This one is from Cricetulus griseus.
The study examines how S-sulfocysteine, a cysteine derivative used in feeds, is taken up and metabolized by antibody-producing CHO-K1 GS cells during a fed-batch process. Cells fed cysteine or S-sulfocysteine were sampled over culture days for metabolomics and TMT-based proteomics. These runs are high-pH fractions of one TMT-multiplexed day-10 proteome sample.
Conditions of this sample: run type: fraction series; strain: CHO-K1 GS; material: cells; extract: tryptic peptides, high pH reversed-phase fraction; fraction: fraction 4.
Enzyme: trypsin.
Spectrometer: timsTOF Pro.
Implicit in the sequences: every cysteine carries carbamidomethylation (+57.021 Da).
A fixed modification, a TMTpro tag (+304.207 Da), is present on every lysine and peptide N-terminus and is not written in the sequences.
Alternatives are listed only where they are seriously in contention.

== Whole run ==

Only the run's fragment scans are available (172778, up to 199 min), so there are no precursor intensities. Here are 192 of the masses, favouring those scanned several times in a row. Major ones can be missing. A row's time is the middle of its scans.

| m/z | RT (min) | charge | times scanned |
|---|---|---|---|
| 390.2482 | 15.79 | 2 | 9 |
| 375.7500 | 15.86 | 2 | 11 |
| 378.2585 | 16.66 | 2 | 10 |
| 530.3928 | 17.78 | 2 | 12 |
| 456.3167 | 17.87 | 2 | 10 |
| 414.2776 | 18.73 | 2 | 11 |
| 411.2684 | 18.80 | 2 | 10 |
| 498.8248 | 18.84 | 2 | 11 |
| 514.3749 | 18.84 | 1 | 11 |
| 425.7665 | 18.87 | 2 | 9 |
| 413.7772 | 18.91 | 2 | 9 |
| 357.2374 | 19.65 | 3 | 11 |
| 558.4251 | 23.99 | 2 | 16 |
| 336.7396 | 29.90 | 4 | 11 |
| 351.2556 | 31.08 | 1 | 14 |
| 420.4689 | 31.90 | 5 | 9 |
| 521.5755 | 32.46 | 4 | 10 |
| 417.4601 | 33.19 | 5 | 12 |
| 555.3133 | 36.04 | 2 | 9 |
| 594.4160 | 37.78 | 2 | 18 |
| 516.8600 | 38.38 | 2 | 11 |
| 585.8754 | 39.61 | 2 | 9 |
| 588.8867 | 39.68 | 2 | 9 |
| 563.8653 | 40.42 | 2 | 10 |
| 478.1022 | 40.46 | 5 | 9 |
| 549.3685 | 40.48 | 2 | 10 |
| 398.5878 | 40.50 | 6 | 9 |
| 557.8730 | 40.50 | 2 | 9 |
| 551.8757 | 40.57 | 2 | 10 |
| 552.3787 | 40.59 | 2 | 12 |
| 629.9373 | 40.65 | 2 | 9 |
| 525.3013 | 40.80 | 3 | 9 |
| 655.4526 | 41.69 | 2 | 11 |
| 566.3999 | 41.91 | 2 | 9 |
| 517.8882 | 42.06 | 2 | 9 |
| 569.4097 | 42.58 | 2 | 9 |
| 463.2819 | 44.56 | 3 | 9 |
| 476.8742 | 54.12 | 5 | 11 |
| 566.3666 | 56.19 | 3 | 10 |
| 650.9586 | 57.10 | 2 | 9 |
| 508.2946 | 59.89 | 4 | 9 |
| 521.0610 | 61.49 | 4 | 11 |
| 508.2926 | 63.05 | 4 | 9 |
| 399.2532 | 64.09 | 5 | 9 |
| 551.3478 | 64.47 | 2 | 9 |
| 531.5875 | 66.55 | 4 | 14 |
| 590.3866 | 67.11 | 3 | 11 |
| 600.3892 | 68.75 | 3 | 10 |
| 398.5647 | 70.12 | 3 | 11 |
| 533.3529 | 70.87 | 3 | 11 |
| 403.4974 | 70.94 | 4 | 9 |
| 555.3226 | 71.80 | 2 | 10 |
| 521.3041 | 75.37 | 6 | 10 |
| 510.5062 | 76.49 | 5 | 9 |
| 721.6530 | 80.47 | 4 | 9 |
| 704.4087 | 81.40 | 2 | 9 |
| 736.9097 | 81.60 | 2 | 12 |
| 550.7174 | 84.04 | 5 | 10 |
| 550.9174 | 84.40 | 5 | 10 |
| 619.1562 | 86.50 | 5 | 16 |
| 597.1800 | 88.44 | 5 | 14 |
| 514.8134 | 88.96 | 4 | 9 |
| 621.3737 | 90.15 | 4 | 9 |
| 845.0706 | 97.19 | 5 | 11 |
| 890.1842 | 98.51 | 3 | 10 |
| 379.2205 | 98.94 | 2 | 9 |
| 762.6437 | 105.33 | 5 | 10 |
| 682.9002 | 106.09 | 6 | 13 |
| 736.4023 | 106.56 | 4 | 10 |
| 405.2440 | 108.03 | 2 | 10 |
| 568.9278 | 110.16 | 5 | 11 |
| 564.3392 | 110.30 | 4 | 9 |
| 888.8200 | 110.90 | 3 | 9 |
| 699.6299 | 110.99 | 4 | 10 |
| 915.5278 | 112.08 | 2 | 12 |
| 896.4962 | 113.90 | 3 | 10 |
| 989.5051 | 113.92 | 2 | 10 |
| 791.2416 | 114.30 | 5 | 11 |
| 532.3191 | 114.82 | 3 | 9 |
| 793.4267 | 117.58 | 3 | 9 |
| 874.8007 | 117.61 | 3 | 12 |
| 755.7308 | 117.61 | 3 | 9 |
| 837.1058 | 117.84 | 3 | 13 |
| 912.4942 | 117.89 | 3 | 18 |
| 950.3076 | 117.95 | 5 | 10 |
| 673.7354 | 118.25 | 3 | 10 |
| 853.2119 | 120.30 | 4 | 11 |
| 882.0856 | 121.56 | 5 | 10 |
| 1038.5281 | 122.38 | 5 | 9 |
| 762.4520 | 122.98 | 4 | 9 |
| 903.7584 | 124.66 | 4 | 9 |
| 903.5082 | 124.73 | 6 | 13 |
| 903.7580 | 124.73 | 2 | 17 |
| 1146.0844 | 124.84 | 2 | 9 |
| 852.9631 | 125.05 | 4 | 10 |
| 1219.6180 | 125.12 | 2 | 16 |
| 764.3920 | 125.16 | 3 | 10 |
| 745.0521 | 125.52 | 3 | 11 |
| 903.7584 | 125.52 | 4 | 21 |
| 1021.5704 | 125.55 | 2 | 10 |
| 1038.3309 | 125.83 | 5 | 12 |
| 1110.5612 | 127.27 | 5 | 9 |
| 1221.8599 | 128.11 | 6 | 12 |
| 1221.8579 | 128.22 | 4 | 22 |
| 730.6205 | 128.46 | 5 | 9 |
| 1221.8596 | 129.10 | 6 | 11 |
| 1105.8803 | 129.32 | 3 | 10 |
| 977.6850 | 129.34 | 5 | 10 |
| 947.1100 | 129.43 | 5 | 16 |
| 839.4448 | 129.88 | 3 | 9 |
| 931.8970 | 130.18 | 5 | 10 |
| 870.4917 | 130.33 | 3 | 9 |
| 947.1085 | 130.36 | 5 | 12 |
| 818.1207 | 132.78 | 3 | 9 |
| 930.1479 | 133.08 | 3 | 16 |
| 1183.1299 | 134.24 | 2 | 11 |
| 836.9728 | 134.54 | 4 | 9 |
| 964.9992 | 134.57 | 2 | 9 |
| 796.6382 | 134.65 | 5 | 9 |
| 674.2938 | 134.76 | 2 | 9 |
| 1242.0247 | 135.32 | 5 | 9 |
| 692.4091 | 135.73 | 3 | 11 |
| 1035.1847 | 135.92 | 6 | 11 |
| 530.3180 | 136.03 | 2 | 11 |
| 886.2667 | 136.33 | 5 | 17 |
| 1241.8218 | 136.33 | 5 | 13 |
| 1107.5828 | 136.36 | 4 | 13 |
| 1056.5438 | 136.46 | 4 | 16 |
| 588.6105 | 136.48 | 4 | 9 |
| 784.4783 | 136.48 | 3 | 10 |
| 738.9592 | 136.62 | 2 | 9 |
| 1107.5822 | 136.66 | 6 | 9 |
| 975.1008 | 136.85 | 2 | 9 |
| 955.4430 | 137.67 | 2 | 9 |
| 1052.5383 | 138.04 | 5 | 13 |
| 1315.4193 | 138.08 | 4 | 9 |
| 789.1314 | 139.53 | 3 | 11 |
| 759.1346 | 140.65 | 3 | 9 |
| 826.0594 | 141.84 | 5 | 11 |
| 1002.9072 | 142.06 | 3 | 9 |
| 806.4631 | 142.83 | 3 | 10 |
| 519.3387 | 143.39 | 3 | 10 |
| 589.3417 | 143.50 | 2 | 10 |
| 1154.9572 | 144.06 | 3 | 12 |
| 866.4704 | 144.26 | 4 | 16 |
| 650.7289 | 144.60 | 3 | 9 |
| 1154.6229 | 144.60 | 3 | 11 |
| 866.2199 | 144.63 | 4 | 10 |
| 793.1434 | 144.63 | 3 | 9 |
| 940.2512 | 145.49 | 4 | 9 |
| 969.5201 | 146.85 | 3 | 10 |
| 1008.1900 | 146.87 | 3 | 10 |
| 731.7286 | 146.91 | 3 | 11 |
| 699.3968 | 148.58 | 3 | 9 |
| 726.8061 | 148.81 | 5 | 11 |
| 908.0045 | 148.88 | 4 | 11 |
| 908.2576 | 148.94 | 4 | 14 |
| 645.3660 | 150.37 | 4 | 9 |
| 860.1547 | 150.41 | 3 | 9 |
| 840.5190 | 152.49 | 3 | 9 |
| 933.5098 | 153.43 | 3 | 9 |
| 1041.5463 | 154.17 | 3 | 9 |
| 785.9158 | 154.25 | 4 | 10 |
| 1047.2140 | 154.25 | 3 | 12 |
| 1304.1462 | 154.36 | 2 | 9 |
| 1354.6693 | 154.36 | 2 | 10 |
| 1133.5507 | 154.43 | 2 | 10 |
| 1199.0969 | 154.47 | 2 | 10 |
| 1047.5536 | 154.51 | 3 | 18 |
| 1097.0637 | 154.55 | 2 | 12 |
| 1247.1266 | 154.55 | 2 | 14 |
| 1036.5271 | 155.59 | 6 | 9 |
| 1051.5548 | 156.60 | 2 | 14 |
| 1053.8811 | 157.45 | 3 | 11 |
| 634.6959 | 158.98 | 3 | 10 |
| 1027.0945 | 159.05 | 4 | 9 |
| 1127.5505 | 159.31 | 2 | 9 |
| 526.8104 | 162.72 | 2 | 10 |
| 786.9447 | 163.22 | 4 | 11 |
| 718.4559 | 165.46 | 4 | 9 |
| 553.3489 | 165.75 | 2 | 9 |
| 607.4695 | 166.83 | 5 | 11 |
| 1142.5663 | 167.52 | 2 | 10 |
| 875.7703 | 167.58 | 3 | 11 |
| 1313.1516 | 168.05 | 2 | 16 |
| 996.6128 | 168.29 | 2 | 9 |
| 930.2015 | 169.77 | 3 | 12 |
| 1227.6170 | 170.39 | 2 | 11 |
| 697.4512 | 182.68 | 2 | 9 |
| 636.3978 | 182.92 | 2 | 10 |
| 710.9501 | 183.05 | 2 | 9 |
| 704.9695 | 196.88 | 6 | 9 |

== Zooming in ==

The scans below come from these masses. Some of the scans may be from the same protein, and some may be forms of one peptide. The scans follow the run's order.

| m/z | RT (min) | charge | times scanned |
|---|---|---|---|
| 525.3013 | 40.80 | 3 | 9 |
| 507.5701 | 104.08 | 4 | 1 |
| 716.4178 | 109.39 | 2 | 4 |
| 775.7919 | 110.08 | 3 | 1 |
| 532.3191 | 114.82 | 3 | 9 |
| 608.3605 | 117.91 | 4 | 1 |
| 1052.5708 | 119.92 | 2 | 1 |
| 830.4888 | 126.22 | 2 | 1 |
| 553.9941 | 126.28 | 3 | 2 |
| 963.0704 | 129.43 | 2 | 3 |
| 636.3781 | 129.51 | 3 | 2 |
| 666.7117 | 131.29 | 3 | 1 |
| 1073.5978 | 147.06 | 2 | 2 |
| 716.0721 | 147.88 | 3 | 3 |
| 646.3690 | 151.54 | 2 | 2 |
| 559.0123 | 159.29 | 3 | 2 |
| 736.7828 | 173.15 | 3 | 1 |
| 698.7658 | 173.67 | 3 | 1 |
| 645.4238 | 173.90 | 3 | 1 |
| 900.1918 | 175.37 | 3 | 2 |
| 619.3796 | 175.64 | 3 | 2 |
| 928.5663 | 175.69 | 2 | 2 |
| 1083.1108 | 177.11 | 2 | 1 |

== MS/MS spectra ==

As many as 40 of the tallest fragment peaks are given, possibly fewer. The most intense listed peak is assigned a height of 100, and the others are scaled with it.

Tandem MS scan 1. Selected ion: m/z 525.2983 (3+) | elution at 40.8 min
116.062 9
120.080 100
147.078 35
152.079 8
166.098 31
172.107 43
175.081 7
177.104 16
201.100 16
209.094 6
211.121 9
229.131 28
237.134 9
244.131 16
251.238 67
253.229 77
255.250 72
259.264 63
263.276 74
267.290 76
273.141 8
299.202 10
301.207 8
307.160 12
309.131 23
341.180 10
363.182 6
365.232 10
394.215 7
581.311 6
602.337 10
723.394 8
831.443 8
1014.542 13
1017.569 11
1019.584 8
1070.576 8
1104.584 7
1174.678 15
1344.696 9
Interpretation: none found

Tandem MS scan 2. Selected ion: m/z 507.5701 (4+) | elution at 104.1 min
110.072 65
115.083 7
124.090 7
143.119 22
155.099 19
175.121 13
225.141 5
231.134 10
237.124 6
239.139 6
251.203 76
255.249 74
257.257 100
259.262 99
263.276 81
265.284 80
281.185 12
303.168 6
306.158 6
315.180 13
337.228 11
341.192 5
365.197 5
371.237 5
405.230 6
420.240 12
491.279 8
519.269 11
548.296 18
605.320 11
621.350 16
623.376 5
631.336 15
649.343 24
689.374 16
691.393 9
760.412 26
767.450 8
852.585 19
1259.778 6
Interpretation: KDIPVVHQLLTR (tentative, 60%)
From: Glycylpeptide N-tetradecanoyltransferase (Nmt1, A0A8C2MNF6), if the peptide is right
Annotation:
- immonium H, 110.072
- y1, 175.121
- y6, 767.450
- y3-H2O, 371.237

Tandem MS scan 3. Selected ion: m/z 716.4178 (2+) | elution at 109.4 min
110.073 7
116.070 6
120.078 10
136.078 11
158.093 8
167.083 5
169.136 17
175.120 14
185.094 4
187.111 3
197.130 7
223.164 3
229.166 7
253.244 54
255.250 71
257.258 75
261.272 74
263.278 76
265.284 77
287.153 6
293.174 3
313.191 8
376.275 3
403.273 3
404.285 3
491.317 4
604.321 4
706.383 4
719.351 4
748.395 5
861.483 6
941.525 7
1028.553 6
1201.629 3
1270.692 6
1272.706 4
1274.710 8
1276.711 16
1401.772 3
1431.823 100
Interpretation: VSPCLPVLSR (fairly confident, 90%)
From: Importin subunit alpha-7 isoform X1 (Kpna6, A0A9J7JFG3)
Annotation:
- y1, 175.120
- y1-NH3, 158.093
- y8, 941.525
- b5, 861.483
- y9, 1028.553
- b4, 748.395
- b2, 491.317
- b1, 404.285

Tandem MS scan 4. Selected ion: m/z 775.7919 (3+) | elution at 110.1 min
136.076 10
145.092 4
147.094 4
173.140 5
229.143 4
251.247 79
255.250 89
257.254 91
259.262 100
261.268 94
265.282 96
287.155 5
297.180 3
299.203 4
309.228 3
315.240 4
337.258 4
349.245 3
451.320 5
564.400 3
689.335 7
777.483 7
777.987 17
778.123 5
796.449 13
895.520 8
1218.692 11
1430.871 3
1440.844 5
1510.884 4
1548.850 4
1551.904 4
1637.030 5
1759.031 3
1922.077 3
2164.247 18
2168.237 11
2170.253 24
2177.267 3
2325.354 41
Interpretation: VYTAGVVLPKPVGTCR (leaning, 75%)
From: Glycylpeptide N-tetradecanoyltransferase (Nmt1, A0A8C2MNF6), if the peptide is right
Annotation:
- precursor, 2325.354
- b5, 796.449
- y8, 1218.692
- immonium Y, 136.076
- b6, 895.520
- y6, 689.335
- b10, 1637.030
- y14, 1759.031
- y15, 1922.077

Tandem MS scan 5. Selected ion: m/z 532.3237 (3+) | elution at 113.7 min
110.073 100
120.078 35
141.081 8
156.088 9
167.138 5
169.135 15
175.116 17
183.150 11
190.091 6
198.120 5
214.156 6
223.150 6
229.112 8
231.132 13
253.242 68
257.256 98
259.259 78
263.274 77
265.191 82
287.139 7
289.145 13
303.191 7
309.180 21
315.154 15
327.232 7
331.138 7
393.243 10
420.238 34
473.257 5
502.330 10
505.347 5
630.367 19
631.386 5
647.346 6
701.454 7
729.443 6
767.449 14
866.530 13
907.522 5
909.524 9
Interpretation: DIPVVHQLLTR (confident, 99%)
From: Glycylpeptide N-tetradecanoyltransferase (Nmt1, A0A8C2MNF6)
Annotation:
- immonium H, 110.073
- b1, 420.238
- b3, 630.367
- y1, 175.116
- y6, 767.449
- y7, 866.530
- y4, 502.330
- b4, 729.443

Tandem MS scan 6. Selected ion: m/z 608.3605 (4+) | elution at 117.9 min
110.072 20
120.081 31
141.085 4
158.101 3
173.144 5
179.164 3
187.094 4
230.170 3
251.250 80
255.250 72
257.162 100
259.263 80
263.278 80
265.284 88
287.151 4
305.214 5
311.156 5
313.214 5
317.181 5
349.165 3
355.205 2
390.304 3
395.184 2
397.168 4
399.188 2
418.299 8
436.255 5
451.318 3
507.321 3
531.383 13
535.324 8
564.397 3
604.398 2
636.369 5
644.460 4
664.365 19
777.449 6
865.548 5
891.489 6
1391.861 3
Interpretation: MVEINFLCVHKK (confident, 99%)
From: Glycylpeptide N-tetradecanoyltransferase (Nmt1, A0A8C2MNF6)
Annotation:
- immonium F, 120.081
- immonium H, 110.072
- b3, 664.365
- b2, 535.324
- b5, 891.489
- b4, 777.449
- b1, 436.255
- a3, 636.369
- whole tag, 305.214
- y1, 451.318
- a2, 507.321

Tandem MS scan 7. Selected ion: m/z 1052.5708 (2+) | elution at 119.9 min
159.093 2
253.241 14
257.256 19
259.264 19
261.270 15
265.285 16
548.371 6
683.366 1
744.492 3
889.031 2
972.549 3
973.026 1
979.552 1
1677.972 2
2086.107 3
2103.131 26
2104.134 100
Interpretation: SYQFWDTQPVPK (fairly confident, 90%)
From: Glycylpeptide N-tetradecanoyltransferase (Nmt1, A0A8C2MNF6)
Annotation:
- precursor, 2104.134
- y2, 548.371
- y4, 744.492
- immonium W, 159.093
- b3, 683.366

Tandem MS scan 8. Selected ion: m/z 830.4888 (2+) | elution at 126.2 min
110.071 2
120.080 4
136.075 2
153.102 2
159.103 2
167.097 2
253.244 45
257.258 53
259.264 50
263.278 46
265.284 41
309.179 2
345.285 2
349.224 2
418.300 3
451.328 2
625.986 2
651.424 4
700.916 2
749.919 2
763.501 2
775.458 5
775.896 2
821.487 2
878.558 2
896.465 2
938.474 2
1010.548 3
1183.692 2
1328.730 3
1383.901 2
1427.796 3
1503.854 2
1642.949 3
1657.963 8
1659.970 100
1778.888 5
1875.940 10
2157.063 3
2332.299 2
Interpretation: LGCFNLTVK (fairly confident, 90%)
From: Histone deacetylase 2 (Hdac2, A0A9J7FE54)
Annotation:
- precursor, 1659.970
- y3, 651.424
- immonium F, 120.080
- b1, 418.300
- b5, 896.465
- y1, 451.328
- precursor-H2O++, 821.487
- y5, 878.558

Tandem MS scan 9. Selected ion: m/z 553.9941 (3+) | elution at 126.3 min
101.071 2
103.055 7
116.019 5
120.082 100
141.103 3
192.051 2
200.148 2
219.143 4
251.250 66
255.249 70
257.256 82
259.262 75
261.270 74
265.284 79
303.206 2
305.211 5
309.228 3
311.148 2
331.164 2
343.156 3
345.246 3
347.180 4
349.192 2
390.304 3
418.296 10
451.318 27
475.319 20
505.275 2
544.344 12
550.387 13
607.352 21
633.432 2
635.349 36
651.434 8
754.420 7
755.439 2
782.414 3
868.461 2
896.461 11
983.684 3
The same neutral mass as scan 8, in a different charge state and at about the same time. Recurring here: that scan's b1, b5, y1 and y3.
Interpretation: LGCFNLTVK (confident, 99%)
From: Histone deacetylase 2 (Hdac2, A0A9J7FE54)
Annotation:
- immonium F, 120.082
- b3, 635.349
- y1, 451.318
- a3, 607.352
- b2, 475.319
- y2, 550.387
- b5, 896.461
- b1, 418.296
- y3, 651.434
- a4, 754.420
- whole tag, 305.211
- a1, 390.304
- b4, 782.414
- a5, 868.461

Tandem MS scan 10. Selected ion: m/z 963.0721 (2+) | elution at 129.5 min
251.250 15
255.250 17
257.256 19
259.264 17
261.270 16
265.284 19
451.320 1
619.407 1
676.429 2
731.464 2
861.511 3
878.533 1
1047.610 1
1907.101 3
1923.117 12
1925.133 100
Interpretation: AIELFSVGQGPAK (fairly confident, 90%)
From: Glycylpeptide N-tetradecanoyltransferase (Nmt1, A0A8C2MNF6)
Annotation:
- precursor, 1925.133
- y6, 861.511
- b4, 731.464
- y4, 676.429
- y3, 619.407
- y8, 1047.610
- y1, 451.320
- b5, 878.533

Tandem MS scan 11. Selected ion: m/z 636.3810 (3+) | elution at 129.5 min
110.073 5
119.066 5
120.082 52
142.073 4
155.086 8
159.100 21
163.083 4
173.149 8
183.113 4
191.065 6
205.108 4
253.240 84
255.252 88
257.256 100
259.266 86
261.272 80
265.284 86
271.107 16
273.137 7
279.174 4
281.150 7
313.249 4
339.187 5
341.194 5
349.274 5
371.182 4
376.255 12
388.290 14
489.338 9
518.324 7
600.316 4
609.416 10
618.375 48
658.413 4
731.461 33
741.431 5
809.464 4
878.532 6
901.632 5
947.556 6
Interpretation: AIELFS(-h2o)VGQGPAK (leaning, 75%)
From: Glycylpeptide N-tetradecanoyltransferase (Nmt1, A0A8C2MNF6), if the peptide is right
Annotation:
- immonium F, 120.082
- b3, 618.375
- b4, 731.461
- b1, 376.255
- b2, 489.338
- b6, 947.556
- b5, 878.532

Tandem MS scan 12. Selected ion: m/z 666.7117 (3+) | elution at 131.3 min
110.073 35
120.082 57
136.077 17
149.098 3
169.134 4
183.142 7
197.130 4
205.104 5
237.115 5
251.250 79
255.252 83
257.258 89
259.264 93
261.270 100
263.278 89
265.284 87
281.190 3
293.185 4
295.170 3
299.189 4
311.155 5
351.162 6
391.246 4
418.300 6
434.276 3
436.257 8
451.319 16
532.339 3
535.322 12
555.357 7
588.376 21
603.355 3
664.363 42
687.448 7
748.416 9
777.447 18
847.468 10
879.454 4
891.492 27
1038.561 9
Against scan 6, the neutral mass is about 432.30 Da lighter. Shared peaks include scan 6's b1, b2, b3, b4, b5 and y1.
Interpretation: MVEINFLCVHK (confident, 99%)
From: Glycylpeptide N-tetradecanoyltransferase (Nmt1, A0A8C2MNF6)
Annotation:
- immonium F, 120.082
- b3, 664.363
- immonium H, 110.073
- b5, 891.492
- y2, 588.376
- b4, 777.447
- y1, 451.319
- b2, 535.322
- y4, 847.468
- b6, 1038.561
- b1, 436.257
- y3, 687.448

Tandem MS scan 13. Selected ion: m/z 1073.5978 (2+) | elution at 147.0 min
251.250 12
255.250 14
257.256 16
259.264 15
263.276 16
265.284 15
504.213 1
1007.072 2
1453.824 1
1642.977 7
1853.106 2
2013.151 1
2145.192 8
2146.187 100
Interpretation: YLVSLGCIKPLCD (fairly confident, 90%)
From: Importin subunit alpha-7 isoform X1 (Kpna6, A0A9J7JFG3)
Annotation:
- precursor, 2146.187
- b9, 1642.977
- b12++, 1007.072
- b11, 1853.106
- y4, 504.213
- b12, 2013.151

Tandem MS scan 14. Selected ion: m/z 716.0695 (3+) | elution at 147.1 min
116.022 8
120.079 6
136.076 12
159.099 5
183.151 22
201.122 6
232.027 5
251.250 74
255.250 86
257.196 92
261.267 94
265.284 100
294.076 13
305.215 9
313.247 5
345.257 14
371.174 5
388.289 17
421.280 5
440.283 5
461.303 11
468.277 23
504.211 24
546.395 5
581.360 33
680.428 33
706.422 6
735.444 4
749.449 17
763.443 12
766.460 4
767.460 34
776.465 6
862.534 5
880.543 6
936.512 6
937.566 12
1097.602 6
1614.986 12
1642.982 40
Interpretation: YLVSLGCIKPLCD (confident, 99%)
From: Importin subunit alpha-7 isoform X1 (Kpna6, A0A9J7JFG3)
Annotation:
- b9, 1642.982
- b4, 767.460
- b3, 680.428
- b2, 581.360
- y4, 504.211
- b1, 468.277
- b4-H2O, 749.449
- y2, 294.076
- a9, 1614.986
- immonium Y, 136.076
- int. GCIK, 763.443
- b6, 937.566
- whole tag, 305.215
- b7, 1097.602
- b5, 880.543
- int. CIK, 706.422
- y5, 936.512
- a1, 440.283
- int. PLC, 371.174
- b5-H2O, 862.534

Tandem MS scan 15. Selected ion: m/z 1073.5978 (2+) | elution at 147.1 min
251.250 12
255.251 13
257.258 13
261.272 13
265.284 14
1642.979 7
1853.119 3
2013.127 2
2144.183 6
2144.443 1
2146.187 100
Same precursor as scan 13 and at about the same time. Shared peaks include scan 13's b9, b11 and b12.
Interpretation: YLVSLGCIKPLCD (fairly confident, 85%)
From: Importin subunit alpha-7 isoform X1 (Kpna6, A0A9J7JFG3)
Annotation:
- precursor, 2146.187
- b9, 1642.979
- b11, 1853.119
- b12, 2013.127

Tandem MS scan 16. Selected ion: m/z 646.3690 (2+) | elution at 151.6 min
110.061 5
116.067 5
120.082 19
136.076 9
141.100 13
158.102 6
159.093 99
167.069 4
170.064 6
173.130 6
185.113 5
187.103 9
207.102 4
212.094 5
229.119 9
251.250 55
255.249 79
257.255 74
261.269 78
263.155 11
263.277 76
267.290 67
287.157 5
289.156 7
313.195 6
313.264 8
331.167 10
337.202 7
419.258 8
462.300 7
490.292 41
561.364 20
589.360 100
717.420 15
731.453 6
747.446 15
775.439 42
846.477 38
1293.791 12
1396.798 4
Interpretation: NAVWALSNL (fairly confident, 95%)
From: Importin subunit alpha-7 isoform X1 (Kpna6, A0A9J7JFG3)
Annotation:
- b3, 589.360
- immonium W, 159.093
- b4, 775.439
- b2, 490.292
- b5, 846.477
- a3, 561.364
- a4, 747.446
- y2-NH3, 229.119
- b1, 419.258
- a2, 462.300

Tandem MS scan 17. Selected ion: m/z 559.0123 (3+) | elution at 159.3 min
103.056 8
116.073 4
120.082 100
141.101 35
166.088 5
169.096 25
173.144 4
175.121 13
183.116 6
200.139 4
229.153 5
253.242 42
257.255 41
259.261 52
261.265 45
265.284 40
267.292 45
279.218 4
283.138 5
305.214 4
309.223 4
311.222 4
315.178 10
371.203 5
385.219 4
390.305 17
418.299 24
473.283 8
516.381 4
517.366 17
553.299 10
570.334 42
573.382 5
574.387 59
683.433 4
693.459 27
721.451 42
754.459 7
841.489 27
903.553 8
Interpretation: LVGFISAIPANIR (confident, 99%)
From: a variant or close relative of Glycylpeptide N-tetradecanoyltransferase (Nmt1, A0A8C2MNF6)
Annotation:
- immonium F, 120.082
- b3, 574.387
- y5, 570.334
- b4, 721.451
- int. PA-CO, 141.101
- y8, 841.489
- a4, 693.459
- int. PA, 169.096
- b1, 418.299
- b2, 517.366
- a1, 390.305
- y1, 175.121
- y4, 473.283
- b6-H2O, 903.553
- y7, 754.459
- int. PAN, 283.138
- whole tag, 305.214
- y3-NH3, 385.219

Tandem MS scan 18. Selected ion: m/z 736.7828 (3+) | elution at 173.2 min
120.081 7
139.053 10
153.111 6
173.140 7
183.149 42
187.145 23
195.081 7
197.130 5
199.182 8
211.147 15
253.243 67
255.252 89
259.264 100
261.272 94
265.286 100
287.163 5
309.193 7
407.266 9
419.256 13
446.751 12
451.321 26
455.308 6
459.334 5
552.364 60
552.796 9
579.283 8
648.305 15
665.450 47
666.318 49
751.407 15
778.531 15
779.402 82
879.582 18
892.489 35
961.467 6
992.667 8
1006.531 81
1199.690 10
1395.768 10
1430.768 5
Interpretation: NCSILNPLLTLLTK (confident, 99%)
From: Importin subunit alpha-7 isoform X1 (Kpna6, A0A9J7JFG3)
Annotation:
- b4, 779.402
- b6, 1006.531
- y2, 552.364
- b3, 666.318
- y3, 665.450
- b5, 892.489
- y1, 451.321
- y5, 879.582
- y4, 778.531
- b3-H2O, 648.305
- a4, 751.407
- b1, 419.256
- y6, 992.667
- b2, 579.283

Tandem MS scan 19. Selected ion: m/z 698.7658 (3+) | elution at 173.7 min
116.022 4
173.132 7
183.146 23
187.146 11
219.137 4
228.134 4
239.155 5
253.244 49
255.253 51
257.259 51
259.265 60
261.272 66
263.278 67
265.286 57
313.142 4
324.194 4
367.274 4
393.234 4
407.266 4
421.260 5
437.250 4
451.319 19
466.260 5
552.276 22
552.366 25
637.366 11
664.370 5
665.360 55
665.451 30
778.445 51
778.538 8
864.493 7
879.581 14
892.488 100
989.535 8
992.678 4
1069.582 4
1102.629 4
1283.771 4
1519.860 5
Relative to scan 18, the neutral mass is about 114.05 Da lighter. Recurring here: scan 18's y1, y2, y3, y4 and y5. Moved by the same mass: scan 18's b3 to 552.276 (b2 here), b4 to 665.360 (b3 here), b5 to 778.445 (b4 here), b6 to 892.488 (b5 here).
Interpretation: CSILNPLLTLLTK (confident, 99%)
From: Importin subunit alpha-7 isoform X1 (Kpna6, A0A9J7JFG3)
Annotation:
- b5, 892.488
- b3, 665.360
- b4, 778.445
- y3, 665.451
- y2, 552.366
- b2, 552.276
- y1, 451.319
- y5, 879.581
- a3, 637.366
- b6, 989.535
- y4, 778.538
- a5, 864.493
- int. LN, 228.134
- a1, 437.250
- b7, 1102.629

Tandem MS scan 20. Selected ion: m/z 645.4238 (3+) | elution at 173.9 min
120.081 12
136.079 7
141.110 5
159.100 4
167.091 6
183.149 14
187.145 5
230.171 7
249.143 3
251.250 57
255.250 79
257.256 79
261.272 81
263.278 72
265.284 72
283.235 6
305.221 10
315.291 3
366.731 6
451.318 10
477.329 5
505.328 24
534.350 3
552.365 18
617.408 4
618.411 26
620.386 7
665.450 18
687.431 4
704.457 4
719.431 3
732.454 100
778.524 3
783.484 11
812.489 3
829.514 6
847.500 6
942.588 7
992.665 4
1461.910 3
Relative to scan 19, the neutral mass is about 160.03 Da lighter. Shared peaks include scan 19's y1, y2, y3 and y4. Moved by the same mass: scan 19's b3 to 505.328 (b2 here), b4 to 618.411 (b3 here), b5 to 732.454 (b4 here), b6 to 829.514 (b5 here), b7 to 942.588 (b6 here).
Interpretation: SILNPLLTLLTK (confident, 99%)
From: Importin subunit alpha-7 isoform X1 (Kpna6, A0A9J7JFG3)
Annotation:
- b4, 732.454
- b3, 618.411
- b2, 505.328
- y2, 552.365
- y3, 665.450
- y1, 451.318
- b6, 942.588
- b5, 829.514
- a2, 477.329
- a4, 704.457
- y6, 992.665
- y2-H2O, 534.350
- y4, 778.524

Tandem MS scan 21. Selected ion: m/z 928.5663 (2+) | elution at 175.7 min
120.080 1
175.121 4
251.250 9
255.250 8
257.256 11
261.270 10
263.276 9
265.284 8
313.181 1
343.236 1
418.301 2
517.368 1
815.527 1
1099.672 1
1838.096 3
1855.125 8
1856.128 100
Interpretation: IVQVALNGLENILR (fairly confident, 90%)
From: Importin subunit alpha-7 isoform X1 (Kpna6, A0A9J7JFG3)
Annotation:
- precursor, 1856.128
- y1, 175.121
- b1, 418.301
- b2, 517.368
- b5, 815.527
- b8, 1099.672

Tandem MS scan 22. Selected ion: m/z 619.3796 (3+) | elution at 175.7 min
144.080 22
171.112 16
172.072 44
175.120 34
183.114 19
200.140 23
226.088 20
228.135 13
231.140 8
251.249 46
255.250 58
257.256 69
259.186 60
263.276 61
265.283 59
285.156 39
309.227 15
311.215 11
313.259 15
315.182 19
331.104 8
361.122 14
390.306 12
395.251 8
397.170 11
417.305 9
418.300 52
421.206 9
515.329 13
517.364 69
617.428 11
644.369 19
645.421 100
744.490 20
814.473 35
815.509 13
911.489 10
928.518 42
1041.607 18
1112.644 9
Same neutral mass as scan 21, at another charge and at about the same time. The peaks in common include that scan's b1, b2 and y1.
Interpretation: IVQVALNGLENILR (confident, 99%)
From: Importin subunit alpha-7 isoform X1 (Kpna6, A0A9J7JFG3)
Annotation:
- b3, 645.421
- b2, 517.364
- b1, 418.300
- y8, 928.518
- int. LNG, 285.156
- y7, 814.473
- y1, 175.120
- b4, 744.490
- y5, 644.369
- y9, 1041.607
- y4, 515.329
- a1, 390.306
- a3, 617.428
- y8-NH3, 911.489
- y10, 1112.644

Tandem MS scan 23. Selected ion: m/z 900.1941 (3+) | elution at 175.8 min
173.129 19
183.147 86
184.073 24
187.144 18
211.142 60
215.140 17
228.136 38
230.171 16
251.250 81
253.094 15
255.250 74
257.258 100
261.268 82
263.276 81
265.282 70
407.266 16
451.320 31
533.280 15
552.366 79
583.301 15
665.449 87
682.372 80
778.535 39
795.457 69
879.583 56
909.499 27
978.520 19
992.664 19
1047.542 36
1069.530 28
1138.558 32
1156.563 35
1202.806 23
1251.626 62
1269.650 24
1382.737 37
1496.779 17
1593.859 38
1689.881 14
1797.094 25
Against scan 18, this peptide measures about 490.23 Da heavier. The peaks in common include that scan's y1, y2, y3, y4, y5 and y6. Shifted by that mass: that scan's b1 to 909.499 (b5 here), b2 to 1069.530 (b6 here), b3 to 1156.563 (b7 here), b4 to 1269.650 (b8 here), b5 to 1382.737 (b9 here).
Interpretation: DYVLNCSILNPLLTLLTK (confident, 99%)
From: Importin subunit alpha-7 isoform X1 (Kpna6, A0A9J7JFG3)
Annotation:
- y3, 665.449
- int. PL-CO, 183.147
- b3, 682.372
- y2, 552.366
- b4, 795.457
- b8-H2O, 1251.626
- int. PL, 211.142
- y5, 879.583
- y4, 778.535
- int. LN, 228.136
- b9, 1382.737
- b7, 1156.563
- b7-H2O, 1138.558
- y1, 451.320
- b6, 1069.530
- b5, 909.499
- b8, 1269.650
- y8, 1202.806
- y6, 992.664
- int. LT-CO, 187.144
- b10, 1496.779
- int. LT, 215.140
- b2, 583.301
- b12-NH3, 1689.881

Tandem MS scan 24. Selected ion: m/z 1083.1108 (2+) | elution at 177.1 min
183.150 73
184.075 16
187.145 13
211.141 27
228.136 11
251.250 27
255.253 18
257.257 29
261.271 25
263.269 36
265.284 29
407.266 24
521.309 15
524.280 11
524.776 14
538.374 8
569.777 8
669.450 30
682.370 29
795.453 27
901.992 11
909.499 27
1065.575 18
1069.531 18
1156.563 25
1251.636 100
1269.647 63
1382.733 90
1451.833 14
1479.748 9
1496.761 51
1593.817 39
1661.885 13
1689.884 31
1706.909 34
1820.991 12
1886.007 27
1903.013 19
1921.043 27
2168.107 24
Against scan 23, the neutral mass is about 533.35 Da lighter. Recurring here: scan 23's b3, b4, b5, b6, b7, b8, b9 and b10. Moved by the same mass: that scan's y8 to 669.450 (y6 here).
Interpretation: DYVLNCSILNPLLTLL (confident, 99%)
From: Importin subunit alpha-7 isoform X1 (Kpna6, A0A9J7JFG3)
Annotation:
- b8-H2O, 1251.636
- b9, 1382.733
- b8, 1269.647
- b10, 1496.761
- b11, 1593.817
- b12, 1706.909
- b12-NH3, 1689.884
- y6, 669.450
- b3, 682.370
- b4, 795.453
- b14, 1921.043
- b5, 909.499
- b7, 1156.563
- b14-H2O, 1903.013
- b6, 1069.531
- int. LN, 228.136
- b10-NH3, 1479.748

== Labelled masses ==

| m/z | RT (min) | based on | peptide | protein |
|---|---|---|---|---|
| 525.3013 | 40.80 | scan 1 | unlabelled | - |
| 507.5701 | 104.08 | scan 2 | KDIPVVHQLLTR (uncertain) | Nmt1, if the peptide is right |
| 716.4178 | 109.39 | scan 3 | VSPCLPVLSR | Kpna6 |
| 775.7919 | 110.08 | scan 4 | VYTAGVVLPKPVGTCR (uncertain) | Nmt1, if the peptide is right |
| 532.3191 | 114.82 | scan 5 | DIPVVHQLLTR | Nmt1 |
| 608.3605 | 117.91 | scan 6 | MVEINFLCVHKK | Nmt1 |
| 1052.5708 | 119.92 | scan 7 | SYQFWDTQPVPK | Nmt1 |
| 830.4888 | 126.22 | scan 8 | LGCFNLTVK | Hdac2 |
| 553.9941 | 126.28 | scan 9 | LGCFNLTVK | Hdac2 |
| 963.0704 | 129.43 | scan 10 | AIELFSVGQGPAK | Nmt1 |
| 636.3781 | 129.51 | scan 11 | AIELFS(-h2o)VGQGPAK (uncertain) | Nmt1, if the peptide is right |
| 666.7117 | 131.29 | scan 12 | MVEINFLCVHK | Nmt1 |
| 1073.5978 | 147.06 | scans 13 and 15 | YLVSLGCIKPLCD | Kpna6 |
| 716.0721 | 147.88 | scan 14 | YLVSLGCIKPLCD | Kpna6 |
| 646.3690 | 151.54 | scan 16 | NAVWALSNL | Kpna6 |
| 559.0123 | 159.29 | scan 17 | LVGFISAIPANIR | a variant or close relative of Nmt1 |
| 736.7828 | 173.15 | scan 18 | NCSILNPLLTLLTK | Kpna6 |
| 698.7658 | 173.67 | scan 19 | CSILNPLLTLLTK | Kpna6 |
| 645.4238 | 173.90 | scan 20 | SILNPLLTLLTK | Kpna6 |
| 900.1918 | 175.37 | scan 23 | DYVLNCSILNPLLTLLTK | Kpna6 |
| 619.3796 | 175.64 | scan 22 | IVQVALNGLENILR | Kpna6 |
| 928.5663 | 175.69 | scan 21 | IVQVALNGLENILR | Kpna6 |
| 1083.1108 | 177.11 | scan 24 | DYVLNCSILNPLLTLL | Kpna6 |

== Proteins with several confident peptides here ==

- Scans 3, 13, 14, 15, 16, 18, 19, 20, 21, 22, 23 and 24: 9 peptides of Importin subunit alpha-7 isoform X1 (Kpna6, A0A9J7JFG3). These scans cover residues 275-292, 301-309, 322-331, 488-500 and 509-522 of its 608 residues.
- Scans 5, 6, 7, 10, 12 and 17: 6 peptides of Glycylpeptide N-tetradecanoyltransferase (Nmt1, A0A8C2MNF6) or of its close relatives. Scans 2, 4 and 11 may belong here too.